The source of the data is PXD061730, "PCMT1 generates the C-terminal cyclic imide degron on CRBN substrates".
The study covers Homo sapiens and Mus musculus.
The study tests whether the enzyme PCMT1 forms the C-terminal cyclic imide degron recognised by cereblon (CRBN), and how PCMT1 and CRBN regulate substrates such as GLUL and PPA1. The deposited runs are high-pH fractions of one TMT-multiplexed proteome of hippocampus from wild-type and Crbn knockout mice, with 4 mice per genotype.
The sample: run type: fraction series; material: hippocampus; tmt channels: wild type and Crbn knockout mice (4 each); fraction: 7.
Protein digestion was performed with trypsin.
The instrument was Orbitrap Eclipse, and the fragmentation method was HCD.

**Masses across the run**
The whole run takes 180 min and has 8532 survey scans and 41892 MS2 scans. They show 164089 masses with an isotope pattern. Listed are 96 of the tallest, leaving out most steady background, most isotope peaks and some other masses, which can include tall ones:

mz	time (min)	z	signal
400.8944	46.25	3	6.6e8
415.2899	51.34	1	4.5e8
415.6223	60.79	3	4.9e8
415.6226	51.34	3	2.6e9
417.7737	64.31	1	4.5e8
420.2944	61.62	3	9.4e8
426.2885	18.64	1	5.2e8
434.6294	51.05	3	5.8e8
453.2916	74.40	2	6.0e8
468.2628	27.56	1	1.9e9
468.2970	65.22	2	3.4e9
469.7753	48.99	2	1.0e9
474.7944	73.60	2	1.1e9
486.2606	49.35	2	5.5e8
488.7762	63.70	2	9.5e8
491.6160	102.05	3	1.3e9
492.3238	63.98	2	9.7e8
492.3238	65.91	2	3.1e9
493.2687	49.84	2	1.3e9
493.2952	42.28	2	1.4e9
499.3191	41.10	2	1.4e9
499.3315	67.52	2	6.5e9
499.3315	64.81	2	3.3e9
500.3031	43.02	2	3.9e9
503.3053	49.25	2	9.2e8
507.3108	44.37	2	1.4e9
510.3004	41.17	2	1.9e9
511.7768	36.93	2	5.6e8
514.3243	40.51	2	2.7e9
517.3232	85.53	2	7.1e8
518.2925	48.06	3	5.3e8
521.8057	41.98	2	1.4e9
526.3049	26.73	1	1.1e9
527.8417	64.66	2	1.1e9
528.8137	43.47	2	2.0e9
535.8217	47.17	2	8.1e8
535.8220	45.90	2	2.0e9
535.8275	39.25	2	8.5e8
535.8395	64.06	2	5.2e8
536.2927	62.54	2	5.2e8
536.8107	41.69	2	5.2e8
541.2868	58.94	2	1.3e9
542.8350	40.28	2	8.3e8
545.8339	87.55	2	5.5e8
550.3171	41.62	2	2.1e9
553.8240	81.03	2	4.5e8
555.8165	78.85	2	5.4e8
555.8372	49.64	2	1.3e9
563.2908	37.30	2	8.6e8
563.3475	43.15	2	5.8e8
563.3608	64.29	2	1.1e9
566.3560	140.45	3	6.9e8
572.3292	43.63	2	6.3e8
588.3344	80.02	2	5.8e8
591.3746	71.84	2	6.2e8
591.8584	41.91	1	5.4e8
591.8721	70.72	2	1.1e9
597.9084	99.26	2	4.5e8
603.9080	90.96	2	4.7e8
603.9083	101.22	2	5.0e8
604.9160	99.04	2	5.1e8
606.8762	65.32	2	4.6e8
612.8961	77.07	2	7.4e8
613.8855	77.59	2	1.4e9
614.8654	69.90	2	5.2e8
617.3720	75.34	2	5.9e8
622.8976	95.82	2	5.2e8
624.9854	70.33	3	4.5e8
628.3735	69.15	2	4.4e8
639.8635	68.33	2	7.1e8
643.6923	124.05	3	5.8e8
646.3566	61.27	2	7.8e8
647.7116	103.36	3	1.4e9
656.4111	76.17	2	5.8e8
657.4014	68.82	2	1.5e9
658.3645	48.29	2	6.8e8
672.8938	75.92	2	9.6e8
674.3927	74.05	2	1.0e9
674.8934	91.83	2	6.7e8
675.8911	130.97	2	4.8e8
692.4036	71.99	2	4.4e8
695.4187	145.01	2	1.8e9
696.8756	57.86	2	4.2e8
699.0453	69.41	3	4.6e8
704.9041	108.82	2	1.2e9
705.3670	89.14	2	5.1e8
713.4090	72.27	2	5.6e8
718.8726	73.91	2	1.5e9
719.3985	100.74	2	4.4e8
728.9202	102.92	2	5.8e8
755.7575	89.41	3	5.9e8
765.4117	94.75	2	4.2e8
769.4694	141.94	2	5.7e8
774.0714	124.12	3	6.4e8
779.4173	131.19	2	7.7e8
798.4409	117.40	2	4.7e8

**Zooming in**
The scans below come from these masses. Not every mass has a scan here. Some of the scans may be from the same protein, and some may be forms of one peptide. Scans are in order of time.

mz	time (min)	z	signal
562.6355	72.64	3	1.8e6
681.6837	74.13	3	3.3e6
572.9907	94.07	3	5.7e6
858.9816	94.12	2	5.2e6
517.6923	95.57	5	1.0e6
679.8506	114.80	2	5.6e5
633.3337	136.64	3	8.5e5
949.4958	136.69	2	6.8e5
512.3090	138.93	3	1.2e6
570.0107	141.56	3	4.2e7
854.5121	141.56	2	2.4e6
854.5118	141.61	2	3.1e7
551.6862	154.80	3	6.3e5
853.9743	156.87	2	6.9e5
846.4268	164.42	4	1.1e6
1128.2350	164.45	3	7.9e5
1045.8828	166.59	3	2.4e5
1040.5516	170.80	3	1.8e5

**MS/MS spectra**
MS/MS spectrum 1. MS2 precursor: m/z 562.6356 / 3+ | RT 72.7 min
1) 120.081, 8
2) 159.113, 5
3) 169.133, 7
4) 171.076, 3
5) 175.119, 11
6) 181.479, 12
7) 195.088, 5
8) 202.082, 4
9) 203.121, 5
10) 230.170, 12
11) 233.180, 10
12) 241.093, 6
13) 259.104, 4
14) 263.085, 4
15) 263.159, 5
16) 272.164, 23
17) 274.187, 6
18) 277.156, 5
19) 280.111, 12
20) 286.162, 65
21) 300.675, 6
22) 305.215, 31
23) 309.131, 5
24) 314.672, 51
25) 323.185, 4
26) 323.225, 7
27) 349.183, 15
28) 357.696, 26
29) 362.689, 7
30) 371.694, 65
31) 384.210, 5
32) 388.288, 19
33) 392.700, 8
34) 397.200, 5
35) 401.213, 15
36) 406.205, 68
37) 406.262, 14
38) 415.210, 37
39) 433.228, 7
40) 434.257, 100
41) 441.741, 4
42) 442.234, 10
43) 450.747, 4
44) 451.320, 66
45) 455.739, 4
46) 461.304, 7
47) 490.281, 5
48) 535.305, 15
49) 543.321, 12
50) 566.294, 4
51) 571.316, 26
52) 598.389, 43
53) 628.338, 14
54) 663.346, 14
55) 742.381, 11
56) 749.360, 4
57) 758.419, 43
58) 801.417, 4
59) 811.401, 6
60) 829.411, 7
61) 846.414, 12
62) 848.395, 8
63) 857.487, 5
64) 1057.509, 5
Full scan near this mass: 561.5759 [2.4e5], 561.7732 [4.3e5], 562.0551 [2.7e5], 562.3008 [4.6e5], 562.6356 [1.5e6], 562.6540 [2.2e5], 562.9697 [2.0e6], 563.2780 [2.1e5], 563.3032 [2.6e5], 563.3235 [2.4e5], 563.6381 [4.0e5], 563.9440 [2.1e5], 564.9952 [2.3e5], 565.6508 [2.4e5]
Explained peaks: 451.320 (y1); 598.389 (y2); 758.419 (y3); 857.487 (y4); 434.257 (b1); 571.316 (b2); 286.162 (b2^2); 628.338 (b3); 314.672 (b3^2); 742.381 (b4); 371.694 (b4^2); 829.411 (b5); 415.210 (b5^2); 277.156 (b2-H2O^2); 362.689 (b4-H2O^2); 811.401 (b5-H2O); 406.205 (b5-H2O^2); 455.739 (b6-H2O^2); 406.262 (a1); 543.321 (a2); 801.417 (a5); 195.088 (internal HG); 202.082 (internal NS); 241.093 (internal GNS-H2O); 259.104 (internal GNS); 309.131 (internal HGN); 120.081 (imm F); 305.215 (intact tag)
Interpretation: (+304.21)-EHGNSVC(+57.02)FK(+304.21) [0.99]

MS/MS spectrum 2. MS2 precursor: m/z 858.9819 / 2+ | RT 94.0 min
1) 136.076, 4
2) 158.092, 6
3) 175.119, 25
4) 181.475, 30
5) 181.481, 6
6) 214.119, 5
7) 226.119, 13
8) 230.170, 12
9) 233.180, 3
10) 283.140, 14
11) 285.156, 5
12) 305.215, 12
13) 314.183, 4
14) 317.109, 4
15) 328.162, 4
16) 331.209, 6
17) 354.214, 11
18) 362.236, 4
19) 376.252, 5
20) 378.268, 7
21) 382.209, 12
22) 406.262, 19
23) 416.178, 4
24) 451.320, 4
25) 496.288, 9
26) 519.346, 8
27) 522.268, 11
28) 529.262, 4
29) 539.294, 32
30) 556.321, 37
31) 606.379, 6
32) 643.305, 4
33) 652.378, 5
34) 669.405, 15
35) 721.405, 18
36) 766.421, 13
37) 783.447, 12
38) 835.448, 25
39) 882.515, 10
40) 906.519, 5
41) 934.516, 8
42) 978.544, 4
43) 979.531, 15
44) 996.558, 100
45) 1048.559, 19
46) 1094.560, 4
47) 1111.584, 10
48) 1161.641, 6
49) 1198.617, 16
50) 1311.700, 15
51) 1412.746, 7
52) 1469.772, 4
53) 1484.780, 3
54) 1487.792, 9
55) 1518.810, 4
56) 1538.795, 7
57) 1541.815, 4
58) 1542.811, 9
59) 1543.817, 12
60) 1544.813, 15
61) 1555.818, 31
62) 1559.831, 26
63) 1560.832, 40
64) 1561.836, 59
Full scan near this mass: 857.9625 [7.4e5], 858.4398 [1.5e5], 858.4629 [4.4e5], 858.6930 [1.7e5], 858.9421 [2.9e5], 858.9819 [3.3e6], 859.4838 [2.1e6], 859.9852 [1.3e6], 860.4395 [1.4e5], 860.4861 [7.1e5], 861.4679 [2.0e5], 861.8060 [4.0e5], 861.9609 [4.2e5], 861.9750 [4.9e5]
Explained peaks: 175.119 (y1); 331.209 (y3); 556.321 (y5); 669.405 (y6); 783.447 (y7); 882.515 (y8); 996.558 (y9); 1111.584 (y10); 1198.617 (y11); 1311.700 (y12); 406.262 (b1); 519.346 (b2); 606.379 (b3); 721.405 (b4); 835.448 (b5); 934.516 (b6); 1048.559 (b7); 1161.641 (b8); 158.092 (y1-NH3); 314.183 (y3-NH3); 539.294 (y5-NH3); 652.378 (y6-NH3); 766.421 (y7-NH3); 979.531 (y9-NH3); 1094.560 (y10-NH3); 378.268 (a1); 906.519 (a6); 214.119 (internal NV); 226.119 (internal PQ); 283.140 (internal PQG); 285.156 (internal QGV); 317.109 (internal SDN); 328.162 (internal NVN); 382.209 (internal PQGV); 416.178 (internal SDNV); 305.215 (intact tag)
Interpretation: (+304.21)-TLSDNVNLPQGVR [0.99]

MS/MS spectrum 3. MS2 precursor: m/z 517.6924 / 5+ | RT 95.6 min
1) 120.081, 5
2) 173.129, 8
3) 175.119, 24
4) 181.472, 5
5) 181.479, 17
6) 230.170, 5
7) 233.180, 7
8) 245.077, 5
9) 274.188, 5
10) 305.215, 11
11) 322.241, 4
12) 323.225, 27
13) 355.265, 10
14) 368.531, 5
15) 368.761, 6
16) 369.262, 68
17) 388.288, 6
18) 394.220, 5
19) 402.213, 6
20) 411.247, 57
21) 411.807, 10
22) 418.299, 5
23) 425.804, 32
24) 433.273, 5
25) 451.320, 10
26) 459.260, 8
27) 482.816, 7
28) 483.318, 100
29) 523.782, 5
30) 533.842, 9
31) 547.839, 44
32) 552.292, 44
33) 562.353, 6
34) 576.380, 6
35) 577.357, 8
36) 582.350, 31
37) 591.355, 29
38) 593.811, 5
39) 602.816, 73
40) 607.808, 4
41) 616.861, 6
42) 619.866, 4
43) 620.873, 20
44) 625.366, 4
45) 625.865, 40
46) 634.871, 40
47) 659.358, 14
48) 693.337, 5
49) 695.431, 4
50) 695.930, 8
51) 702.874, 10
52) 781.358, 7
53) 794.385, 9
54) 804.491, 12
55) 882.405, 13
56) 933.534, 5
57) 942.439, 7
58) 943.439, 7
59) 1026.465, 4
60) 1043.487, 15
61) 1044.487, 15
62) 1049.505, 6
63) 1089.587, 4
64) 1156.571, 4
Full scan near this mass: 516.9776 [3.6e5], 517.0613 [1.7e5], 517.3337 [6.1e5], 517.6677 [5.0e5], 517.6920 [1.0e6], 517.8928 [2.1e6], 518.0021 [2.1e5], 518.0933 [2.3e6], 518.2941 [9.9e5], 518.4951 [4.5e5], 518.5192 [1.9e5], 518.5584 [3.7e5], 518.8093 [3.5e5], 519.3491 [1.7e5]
Explained peaks: -
Interpretation: no peptide assigned

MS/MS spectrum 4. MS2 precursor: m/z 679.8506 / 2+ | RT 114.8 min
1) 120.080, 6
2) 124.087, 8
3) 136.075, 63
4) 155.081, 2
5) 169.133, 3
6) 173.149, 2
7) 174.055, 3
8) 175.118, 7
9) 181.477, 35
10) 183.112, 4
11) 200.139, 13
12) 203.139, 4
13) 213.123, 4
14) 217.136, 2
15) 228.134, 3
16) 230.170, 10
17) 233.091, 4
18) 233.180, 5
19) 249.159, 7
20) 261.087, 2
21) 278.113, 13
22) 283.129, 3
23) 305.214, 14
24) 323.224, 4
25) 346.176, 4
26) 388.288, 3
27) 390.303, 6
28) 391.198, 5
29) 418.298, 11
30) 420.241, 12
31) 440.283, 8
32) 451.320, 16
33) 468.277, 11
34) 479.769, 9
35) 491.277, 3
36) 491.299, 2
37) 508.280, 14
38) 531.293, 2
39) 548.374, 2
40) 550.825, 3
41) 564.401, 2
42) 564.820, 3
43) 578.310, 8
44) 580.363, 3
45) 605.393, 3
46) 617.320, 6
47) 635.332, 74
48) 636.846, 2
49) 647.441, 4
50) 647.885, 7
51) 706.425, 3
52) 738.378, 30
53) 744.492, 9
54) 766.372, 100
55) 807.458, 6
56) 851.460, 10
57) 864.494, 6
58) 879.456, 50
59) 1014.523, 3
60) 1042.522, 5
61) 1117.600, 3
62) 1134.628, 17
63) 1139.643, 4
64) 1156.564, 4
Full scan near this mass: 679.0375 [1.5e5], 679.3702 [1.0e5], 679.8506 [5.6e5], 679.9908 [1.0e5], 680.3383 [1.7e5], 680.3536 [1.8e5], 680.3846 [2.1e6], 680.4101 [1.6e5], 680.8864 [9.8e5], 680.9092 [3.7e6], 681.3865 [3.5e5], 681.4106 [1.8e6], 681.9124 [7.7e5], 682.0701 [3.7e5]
Explained peaks: 203.139 (y2); 420.241 (b1); 491.277 (b2); 578.310 (b3); 635.332 (b4); 766.372 (b5); 879.456 (b6); 1042.522 (b7); 1156.564 (b8); 617.320 (b4-H2O); 738.378 (a5); 851.460 (a6); 1014.523 (a7); 200.139 (internal NL-CO); 228.134 (internal NL); 278.113 (internal YN); 391.198 (internal LYN); 136.075 (imm Y); 305.214 (intact tag)
Interpretation: (+304.21)-DASGMLYNLA [0.99]

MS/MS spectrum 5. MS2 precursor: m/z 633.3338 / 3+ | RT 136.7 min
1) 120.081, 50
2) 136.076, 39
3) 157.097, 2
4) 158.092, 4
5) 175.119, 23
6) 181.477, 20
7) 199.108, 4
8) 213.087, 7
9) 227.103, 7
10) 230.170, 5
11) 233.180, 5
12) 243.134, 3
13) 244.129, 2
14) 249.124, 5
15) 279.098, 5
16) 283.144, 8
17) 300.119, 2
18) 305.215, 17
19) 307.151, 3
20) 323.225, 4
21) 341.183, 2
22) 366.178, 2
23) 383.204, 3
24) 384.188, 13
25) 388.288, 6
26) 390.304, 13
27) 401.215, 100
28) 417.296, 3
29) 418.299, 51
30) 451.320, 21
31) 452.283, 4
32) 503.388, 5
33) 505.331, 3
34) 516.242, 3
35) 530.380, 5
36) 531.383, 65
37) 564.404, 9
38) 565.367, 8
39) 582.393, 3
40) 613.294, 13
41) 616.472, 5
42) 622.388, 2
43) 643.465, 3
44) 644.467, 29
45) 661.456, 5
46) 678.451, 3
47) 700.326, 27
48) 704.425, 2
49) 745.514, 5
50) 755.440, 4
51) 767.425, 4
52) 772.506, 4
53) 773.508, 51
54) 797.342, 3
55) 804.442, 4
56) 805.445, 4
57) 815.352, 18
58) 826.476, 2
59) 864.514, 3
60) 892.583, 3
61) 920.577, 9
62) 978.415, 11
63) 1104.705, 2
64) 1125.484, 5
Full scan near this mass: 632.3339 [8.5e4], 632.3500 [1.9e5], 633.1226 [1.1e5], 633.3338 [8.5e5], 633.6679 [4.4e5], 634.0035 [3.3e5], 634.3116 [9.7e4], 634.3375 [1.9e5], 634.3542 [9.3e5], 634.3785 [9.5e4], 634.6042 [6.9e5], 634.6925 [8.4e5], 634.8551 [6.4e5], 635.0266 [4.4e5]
Explained peaks: 175.119 (y1); 401.215 (y3); 516.242 (y4); 613.294 (y5); 307.151 (y5^2); 700.326 (y6); 815.352 (y7); 978.415 (y8); 1125.484 (y9); 418.299 (b1); 531.383 (b2); 644.467 (b3); 773.508 (b4); 920.577 (b5); 158.092 (y1-NH3); 383.204 (y3-H2O); 384.188 (y3-NH3); 797.342 (y7-H2O); 390.304 (a1); 503.388 (a2); 616.472 (a3); 745.514 (a4); 892.583 (a5); 199.108 (internal PE-CO); 213.087 (internal PD); 227.103 (internal PE); 243.134 (internal IE); 279.098 (internal YD); 300.119 (internal DSP); 120.081 (imm F); 136.076 (imm Y); 305.215 (intact tag)
Interpretation: (+304.21)-LLIEFYDSPDPER [0.99]

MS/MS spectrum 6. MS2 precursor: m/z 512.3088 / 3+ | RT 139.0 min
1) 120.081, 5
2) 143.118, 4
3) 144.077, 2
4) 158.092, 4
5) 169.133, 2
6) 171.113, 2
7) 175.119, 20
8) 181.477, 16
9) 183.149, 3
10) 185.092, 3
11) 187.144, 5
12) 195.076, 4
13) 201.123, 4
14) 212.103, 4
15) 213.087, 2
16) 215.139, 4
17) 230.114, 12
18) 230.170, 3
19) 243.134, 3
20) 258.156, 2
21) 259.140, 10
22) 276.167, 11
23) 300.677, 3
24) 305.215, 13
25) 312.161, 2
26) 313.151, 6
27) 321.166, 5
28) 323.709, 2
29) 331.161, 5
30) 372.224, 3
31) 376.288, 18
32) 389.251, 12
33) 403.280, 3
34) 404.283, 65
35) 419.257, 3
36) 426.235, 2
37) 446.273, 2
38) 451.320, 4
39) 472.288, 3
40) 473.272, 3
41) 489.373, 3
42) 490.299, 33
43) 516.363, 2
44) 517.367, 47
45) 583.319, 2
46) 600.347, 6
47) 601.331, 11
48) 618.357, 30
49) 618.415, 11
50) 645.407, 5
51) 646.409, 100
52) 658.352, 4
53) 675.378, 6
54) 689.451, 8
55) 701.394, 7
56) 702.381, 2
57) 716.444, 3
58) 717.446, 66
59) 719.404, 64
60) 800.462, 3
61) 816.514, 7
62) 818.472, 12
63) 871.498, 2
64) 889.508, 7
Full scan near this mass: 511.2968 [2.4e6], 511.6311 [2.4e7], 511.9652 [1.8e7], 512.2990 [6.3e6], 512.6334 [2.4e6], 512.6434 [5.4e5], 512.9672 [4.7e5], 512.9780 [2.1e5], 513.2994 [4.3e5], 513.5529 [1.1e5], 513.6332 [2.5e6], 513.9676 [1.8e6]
Explained peaks: 175.119 (y1); 276.167 (y2); 389.251 (y3); 490.299 (y4); 618.357 (y5); 719.404 (y6); 818.472 (y7); 889.508 (y8); 404.283 (b1); 517.367 (b2); 646.409 (b3); 717.446 (b4); 816.514 (b5); 158.092 (y1-NH3); 258.156 (y2-H2O); 259.140 (y2-NH3); 372.224 (y3-NH3); 472.288 (y4-H2O); 473.272 (y4-NH3); 600.347 (y5-H2O); 601.331 (y5-NH3); 300.677 (y5-H2O^2); 701.394 (y6-H2O); 702.381 (y6-NH3); 800.462 (y7-H2O); 871.498 (y8-H2O); 376.288 (a1); 489.373 (a2); 618.415 (a3); 689.451 (a4); 143.118 (internal AV-CO); 171.113 (internal AV); 187.144 (internal TL-CO); 201.123 (internal VT); 212.103 (internal TQ-H2O); 215.139 (internal TL); 230.114 (internal TQ); 243.134 (internal LE); 313.151 (internal TQT-H2O); 331.161 (internal TQT); 305.215 (intact tag)
Interpretation: (+304.21)-VLEAVTQTLTR [0.99]

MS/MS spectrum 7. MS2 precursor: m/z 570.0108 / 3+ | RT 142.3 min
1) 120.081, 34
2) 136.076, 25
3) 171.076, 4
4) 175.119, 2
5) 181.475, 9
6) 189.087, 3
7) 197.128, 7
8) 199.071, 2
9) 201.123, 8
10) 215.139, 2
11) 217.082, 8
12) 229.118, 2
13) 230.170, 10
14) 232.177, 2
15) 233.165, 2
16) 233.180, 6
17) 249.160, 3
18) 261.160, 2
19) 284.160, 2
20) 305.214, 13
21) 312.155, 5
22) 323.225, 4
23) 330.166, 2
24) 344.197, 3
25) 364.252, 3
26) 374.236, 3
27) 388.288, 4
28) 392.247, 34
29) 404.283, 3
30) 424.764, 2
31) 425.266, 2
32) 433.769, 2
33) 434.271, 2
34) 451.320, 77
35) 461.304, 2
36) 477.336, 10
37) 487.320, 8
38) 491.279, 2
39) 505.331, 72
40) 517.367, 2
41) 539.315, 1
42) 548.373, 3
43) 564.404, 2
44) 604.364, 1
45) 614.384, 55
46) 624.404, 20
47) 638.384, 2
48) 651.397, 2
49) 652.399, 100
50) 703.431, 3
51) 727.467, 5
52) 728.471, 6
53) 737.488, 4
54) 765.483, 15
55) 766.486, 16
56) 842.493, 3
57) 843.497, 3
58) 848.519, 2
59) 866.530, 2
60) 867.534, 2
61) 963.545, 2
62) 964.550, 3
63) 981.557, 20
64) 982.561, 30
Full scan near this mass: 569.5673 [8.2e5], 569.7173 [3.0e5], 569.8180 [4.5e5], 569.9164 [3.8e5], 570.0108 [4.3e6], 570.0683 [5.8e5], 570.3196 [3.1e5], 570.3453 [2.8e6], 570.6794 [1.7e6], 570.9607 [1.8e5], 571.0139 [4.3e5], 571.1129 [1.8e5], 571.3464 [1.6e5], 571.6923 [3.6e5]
Explained peaks: 451.320 (y1); 614.384 (y2); 727.467 (y3); 842.493 (y4); 392.247 (b1); 505.331 (b2); 652.399 (b3); 765.483 (b4); 866.530 (b5); 981.557 (b6); 487.320 (b2-H2O); 848.519 (b5-H2O); 963.545 (b6-H2O); 364.252 (a1); 477.336 (a2); 624.404 (a3); 737.488 (a4); 189.087 (internal TD-CO); 197.128 (internal LT-H2O); 199.071 (internal TD-H2O); 201.123 (internal DL-CO); 215.139 (internal LT); 217.082 (internal TD); 229.118 (internal DL); 233.165 (internal LF-CO); 261.160 (internal LF); 312.155 (internal LTD-H2O); 330.166 (internal LTD); 120.081 (imm F); 136.076 (imm Y); 305.214 (intact tag); 843.497 (y4 M+1); 867.534 (b5 M+1)
Interpretation: (+304.21)-SLFLTDLYK(+304.21) [0.99]

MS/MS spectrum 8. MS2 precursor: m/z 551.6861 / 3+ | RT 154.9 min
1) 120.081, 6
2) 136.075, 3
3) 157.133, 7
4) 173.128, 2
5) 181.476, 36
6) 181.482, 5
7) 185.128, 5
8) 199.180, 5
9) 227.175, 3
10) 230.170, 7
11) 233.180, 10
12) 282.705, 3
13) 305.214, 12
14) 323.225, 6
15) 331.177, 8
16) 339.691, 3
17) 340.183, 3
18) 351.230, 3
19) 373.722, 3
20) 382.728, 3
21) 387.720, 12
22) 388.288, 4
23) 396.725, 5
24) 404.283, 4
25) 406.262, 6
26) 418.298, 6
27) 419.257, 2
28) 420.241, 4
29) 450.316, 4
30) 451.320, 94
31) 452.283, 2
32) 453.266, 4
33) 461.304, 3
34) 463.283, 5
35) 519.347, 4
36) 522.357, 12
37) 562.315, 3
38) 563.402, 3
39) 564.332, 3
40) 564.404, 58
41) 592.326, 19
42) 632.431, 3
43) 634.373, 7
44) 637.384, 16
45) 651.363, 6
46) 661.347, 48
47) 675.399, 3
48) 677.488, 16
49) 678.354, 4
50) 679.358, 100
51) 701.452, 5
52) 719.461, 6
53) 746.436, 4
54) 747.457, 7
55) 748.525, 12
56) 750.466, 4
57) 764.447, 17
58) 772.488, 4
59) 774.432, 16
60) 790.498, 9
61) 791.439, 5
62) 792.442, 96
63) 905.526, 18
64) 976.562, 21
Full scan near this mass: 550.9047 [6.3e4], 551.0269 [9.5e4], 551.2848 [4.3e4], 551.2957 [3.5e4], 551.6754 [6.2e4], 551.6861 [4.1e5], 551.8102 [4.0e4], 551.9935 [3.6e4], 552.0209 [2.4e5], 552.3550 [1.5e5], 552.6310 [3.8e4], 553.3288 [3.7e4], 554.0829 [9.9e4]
Explained peaks: 451.320 (y1); 564.404 (y2); 282.705 (y2^2); 677.488 (y3); 748.525 (y4); 406.262 (b1); 463.283 (b2); 592.326 (b3); 679.358 (b4); 792.442 (b5); 905.526 (b6); 976.562 (b7); 522.357 (y7-H2O^2); 661.347 (b4-H2O); 774.432 (b5-H2O); 564.332 (a3); 651.363 (a4); 764.447 (a5); 157.133 (internal LA-CO); 185.128 (internal LA); 199.180 (internal IL-CO); 227.175 (internal IL); 305.214 (intact tag)
Interpretation: (+304.21)-TGESILALLK(+304.21) [0.99]

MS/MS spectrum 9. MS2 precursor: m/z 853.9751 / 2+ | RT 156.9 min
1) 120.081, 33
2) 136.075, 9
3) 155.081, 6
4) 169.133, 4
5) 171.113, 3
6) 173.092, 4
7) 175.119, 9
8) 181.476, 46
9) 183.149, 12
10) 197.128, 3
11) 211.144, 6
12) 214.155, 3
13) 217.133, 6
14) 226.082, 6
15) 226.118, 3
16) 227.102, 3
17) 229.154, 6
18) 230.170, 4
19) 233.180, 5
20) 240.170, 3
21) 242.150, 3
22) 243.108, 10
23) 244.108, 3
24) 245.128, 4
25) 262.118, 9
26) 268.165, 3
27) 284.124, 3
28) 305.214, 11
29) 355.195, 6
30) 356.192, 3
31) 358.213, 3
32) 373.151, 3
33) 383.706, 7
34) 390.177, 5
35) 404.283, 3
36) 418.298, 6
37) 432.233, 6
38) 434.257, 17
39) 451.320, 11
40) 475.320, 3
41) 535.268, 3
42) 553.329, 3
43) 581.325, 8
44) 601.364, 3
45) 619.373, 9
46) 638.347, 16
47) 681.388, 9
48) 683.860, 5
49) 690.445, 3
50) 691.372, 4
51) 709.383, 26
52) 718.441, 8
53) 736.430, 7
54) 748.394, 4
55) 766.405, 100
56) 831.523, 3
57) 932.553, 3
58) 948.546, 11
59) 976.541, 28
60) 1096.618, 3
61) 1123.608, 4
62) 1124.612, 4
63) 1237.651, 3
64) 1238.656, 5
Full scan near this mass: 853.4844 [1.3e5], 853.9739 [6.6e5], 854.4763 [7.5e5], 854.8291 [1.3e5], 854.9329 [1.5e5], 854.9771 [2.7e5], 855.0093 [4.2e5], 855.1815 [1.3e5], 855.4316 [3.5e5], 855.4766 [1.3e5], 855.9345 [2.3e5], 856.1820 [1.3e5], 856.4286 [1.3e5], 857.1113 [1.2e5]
Explained peaks: 229.154 (y2); 434.257 (b1); 581.325 (b2); 638.347 (b3); 709.383 (b4); 766.405 (b5); 976.541 (b7); 1123.608 (b8); 1237.651 (b9); 211.144 (y2-H2O); 691.372 (b4-H2O); 748.394 (b5-H2O); 553.329 (a2); 681.388 (a4); 948.546 (a7); 155.081 (internal GP); 214.155 (internal QI-CO); 226.118 (internal AGP); 242.150 (internal QI); 243.108 (internal NQ); 262.118 (internal FN); 268.165 (internal GPL); 356.192 (internal NQI); 358.213 (internal PLF); 390.177 (internal FNQ); 120.081 (imm F); 305.214 (intact tag); 1124.612 (b8 M+1)
Interpretation: (+304.21)-EFGAGPLFNQILP [0.99]

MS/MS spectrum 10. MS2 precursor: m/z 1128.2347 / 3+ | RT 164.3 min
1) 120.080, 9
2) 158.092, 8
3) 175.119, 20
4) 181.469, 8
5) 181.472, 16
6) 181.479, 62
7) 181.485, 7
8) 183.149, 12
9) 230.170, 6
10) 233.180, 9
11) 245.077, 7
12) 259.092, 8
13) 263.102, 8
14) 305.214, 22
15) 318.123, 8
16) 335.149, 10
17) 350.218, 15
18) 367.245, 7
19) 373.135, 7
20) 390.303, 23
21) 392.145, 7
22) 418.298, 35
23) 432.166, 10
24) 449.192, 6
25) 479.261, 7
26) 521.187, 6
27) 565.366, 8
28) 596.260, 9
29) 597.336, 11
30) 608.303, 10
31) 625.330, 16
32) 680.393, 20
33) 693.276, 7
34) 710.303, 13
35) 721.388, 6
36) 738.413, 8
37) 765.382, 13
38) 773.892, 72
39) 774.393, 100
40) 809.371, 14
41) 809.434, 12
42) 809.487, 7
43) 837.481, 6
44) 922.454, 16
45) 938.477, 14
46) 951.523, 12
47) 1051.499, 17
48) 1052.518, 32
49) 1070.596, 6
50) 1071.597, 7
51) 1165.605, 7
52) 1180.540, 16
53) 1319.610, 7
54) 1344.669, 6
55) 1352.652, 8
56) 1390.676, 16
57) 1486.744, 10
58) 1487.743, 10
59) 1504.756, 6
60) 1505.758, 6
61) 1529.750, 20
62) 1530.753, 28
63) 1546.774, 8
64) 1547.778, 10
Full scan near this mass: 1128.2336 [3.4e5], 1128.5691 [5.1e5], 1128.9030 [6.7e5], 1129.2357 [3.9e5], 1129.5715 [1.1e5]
Explained peaks: 175.119 (y1); 335.149 (y2); 449.192 (y3); 596.260 (y4); 710.303 (y5); 809.371 (y6); 922.454 (y7); 1051.499 (y8); 1180.540 (y9); 1546.774 (y12); 773.892 (y12^2); 418.298 (b1); 565.366 (b2); 680.393 (b3); 809.434 (b4); 938.477 (b5); 1052.518 (b6); 1165.605 (b7); 158.092 (y1-NH3); 318.123 (y2-NH3); 432.166 (y3-NH3); 693.276 (y5-NH3); 1319.610 (y10-NH3); 1529.750 (y12-NH3); 765.382 (y12-NH3^2); 390.303 (a1); 245.077 (internal DE); 259.092 (internal EE); 263.102 (internal FD); 367.245 (internal PLR); 373.135 (internal EEN); 392.145 (internal FDE); 521.187 (internal FDEE); 625.330 (internal PLREE); 738.413 (internal PLREEI); 120.080 (imm F); 305.214 (intact tag); 774.393 (y12^2 M+1); 1530.753 (y12-NH3 M+1); 1547.778 (y12 M+1)
Interpretation: (+304.21)-IFDEENILSELNDPLREEIVNFNC(+57.02)R [0.99]

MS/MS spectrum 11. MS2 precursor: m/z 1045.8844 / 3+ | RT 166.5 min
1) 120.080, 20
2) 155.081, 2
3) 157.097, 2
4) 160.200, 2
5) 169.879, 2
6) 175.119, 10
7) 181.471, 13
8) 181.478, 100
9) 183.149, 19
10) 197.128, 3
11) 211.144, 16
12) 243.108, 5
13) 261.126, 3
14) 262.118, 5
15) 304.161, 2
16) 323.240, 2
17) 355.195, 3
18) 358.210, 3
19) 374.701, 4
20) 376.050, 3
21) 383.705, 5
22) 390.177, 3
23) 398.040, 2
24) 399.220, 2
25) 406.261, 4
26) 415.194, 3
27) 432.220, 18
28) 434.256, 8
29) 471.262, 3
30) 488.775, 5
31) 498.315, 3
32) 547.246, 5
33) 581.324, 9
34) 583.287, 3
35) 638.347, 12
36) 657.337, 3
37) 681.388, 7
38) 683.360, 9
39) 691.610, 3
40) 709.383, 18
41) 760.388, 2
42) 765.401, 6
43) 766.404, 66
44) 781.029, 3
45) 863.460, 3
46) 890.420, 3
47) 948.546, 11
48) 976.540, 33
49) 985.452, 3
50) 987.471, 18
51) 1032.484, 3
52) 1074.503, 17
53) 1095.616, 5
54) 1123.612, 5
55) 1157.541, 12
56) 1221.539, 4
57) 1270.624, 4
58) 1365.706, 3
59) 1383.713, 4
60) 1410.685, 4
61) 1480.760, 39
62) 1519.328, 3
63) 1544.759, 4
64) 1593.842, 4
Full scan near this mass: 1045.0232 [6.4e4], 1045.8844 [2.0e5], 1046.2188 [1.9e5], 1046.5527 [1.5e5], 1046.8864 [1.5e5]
Relative to scan 9, the neutral mass is about 1428.70 Da heavier. Shared peaks include scan 9's b1, b2, b3, b4, b5, b7 and b8.
Explained peaks: 175.119 (y1); 304.161 (y2); 432.220 (y3); 547.246 (y4); 890.420 (y7); 987.471 (y8); 1074.503 (y9); 1221.539 (y10); 1544.759 (y13); 434.256 (b1); 581.324 (b2); 638.347 (b3); 709.383 (b4); 766.404 (b5); 863.460 (b6); 976.540 (b7); 1123.612 (b8); 1365.706 (b10); 415.194 (y3-NH3); 1157.541 (y10-CH4SO); 1270.624 (y11-CH4SO); 1383.713 (y12-CH4SO); 1480.760 (y13-CH4SO); 1593.842 (y14-CH4SO); 406.261 (a1); 681.388 (a4); 948.546 (a7); 1095.616 (a8); 155.081 (internal GP); 183.149 (internal PL-CO); 211.144 (internal PL); 243.108 (internal NQ); 261.126 (internal LM(+15.99)); 262.118 (internal FN); 358.210 (internal PLF); 390.177 (internal FNQ); 399.220 (internal SPTL); 471.262 (internal PLLM(+15.99)); 120.080 (imm F)
Interpretation: (+304.21)-EFGAGPLFNQILPLLM(+15.99)SPTLEDQER [0.99]

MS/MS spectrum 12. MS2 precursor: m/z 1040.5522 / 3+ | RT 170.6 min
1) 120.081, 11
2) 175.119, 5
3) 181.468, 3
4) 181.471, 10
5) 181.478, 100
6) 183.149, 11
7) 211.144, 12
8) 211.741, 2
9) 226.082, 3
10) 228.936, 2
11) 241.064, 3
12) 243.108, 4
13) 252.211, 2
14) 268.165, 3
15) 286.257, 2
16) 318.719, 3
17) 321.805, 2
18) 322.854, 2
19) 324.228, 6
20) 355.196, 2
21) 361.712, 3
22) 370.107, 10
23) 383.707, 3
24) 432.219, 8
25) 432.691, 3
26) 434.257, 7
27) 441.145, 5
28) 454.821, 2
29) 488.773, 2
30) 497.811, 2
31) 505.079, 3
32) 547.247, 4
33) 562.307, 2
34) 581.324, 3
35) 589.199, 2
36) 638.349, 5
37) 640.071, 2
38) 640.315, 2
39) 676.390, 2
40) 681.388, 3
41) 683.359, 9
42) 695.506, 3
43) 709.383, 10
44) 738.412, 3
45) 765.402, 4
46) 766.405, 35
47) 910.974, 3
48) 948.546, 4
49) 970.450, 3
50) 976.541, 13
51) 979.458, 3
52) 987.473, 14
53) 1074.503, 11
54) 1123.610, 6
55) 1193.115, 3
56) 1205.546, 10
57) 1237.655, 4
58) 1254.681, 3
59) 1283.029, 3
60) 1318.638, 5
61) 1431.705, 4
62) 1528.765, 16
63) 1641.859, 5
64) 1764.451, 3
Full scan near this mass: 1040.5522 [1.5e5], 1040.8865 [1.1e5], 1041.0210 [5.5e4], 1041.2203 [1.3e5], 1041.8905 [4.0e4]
Against scan 11, the neutral mass is about 16.00 Da lighter. Shared peaks include scan 11's b5, b7, b8, y1, y3, y4, y8 and y9. Shifted by that mass: scan 11's y10 to 1205.546, y13 to 1528.765.
Explained peaks: 175.119 (y1); 432.219 (y3); 547.247 (y4); 987.473 (y8); 1074.503 (y9); 1205.546 (y10); 1318.638 (y11); 1431.705 (y12); 1528.765 (y13); 1641.859 (y14); 434.257 (b1); 581.324 (b2); 638.349 (b3); 709.383 (b4); 766.405 (b5); 976.541 (b7); 1123.610 (b8); 1237.655 (b9); 970.450 (y8-NH3); 681.388 (a4); 738.412 (a5); 948.546 (a7); 183.149 (internal PL-CO); 211.144 (internal PL); 243.108 (internal NQ); 268.165 (internal GPL); 324.228 (internal ILP); 120.081 (imm F)
Interpretation: (+304.21)-EFGAGPLFNQILPLLMSPTLEDQER [0.99]

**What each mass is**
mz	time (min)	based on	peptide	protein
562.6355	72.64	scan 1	(+304.21)-EHGNSVC(+57.02)FK(+304.21)	Hcn1
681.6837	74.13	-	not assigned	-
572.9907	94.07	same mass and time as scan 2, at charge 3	(+304.21)-TLSDNVNLPQGVR	Dclk1
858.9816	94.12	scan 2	(+304.21)-TLSDNVNLPQGVR	Dclk1
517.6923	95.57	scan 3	not assigned	-
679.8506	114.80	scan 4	(+304.21)-DASGMLYNLA	Dclk1
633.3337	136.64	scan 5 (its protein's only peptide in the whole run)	(+304.21)-LLIEFYDSPDPER	Agpat5 (rests on one peptide)
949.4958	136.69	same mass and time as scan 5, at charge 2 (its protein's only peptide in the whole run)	(+304.21)-LLIEFYDSPDPER	Agpat5 (rests on one peptide)
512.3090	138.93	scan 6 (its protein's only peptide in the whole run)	(+304.21)-VLEAVTQTLTR	Entpd2 (rests on one peptide)
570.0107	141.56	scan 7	(+304.21)-SLFLTDLYK(+304.21)	Septin5
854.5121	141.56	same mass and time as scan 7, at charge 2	(+304.21)-SLFLTDLYK(+304.21)	Septin5
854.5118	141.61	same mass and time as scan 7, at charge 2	(+304.21)-SLFLTDLYK(+304.21)	Septin5
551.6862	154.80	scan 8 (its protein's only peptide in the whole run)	(+304.21)-TGESILALLK(+304.21)	Alg3 (rests on one peptide)
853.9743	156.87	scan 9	(+304.21)-EFGAGPLFNQILP	Sf3b1
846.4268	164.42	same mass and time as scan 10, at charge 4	(+304.21)-IFDEENILSELNDPLREEIVNFNC(+57.02)R	Hcn1
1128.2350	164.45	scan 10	(+304.21)-IFDEENILSELNDPLREEIVNFNC(+57.02)R	Hcn1
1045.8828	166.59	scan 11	(+304.21)-EFGAGPLFNQILPLLM(+15.99)SPTLEDQER	Sf3b1
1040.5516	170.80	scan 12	(+304.21)-EFGAGPLFNQILPLLMSPTLEDQER	Sf3b1

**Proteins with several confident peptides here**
- Scans 1 and 10: 2 peptides of Potassium/sodium hyperpolarization-activated cyclic nucleotide-gated channel 1 (Hcn1, O88704). These scans cover residues 49-57 and 432-456 of its 910 residues.
- Scans 2 and 4: 2 peptides of Serine/threonine-protein kinase DCLK1 (Dclk1, Q9JLM8). These scans cover residues 94-106 and 503-512 of its 756 residues.
- Scans 9, 11 and 12: 2 peptides of Splicing factor 3B subunit 1 (Sf3b1, Q99NB9). These scans cover residues 525-549 of its 1304 residues.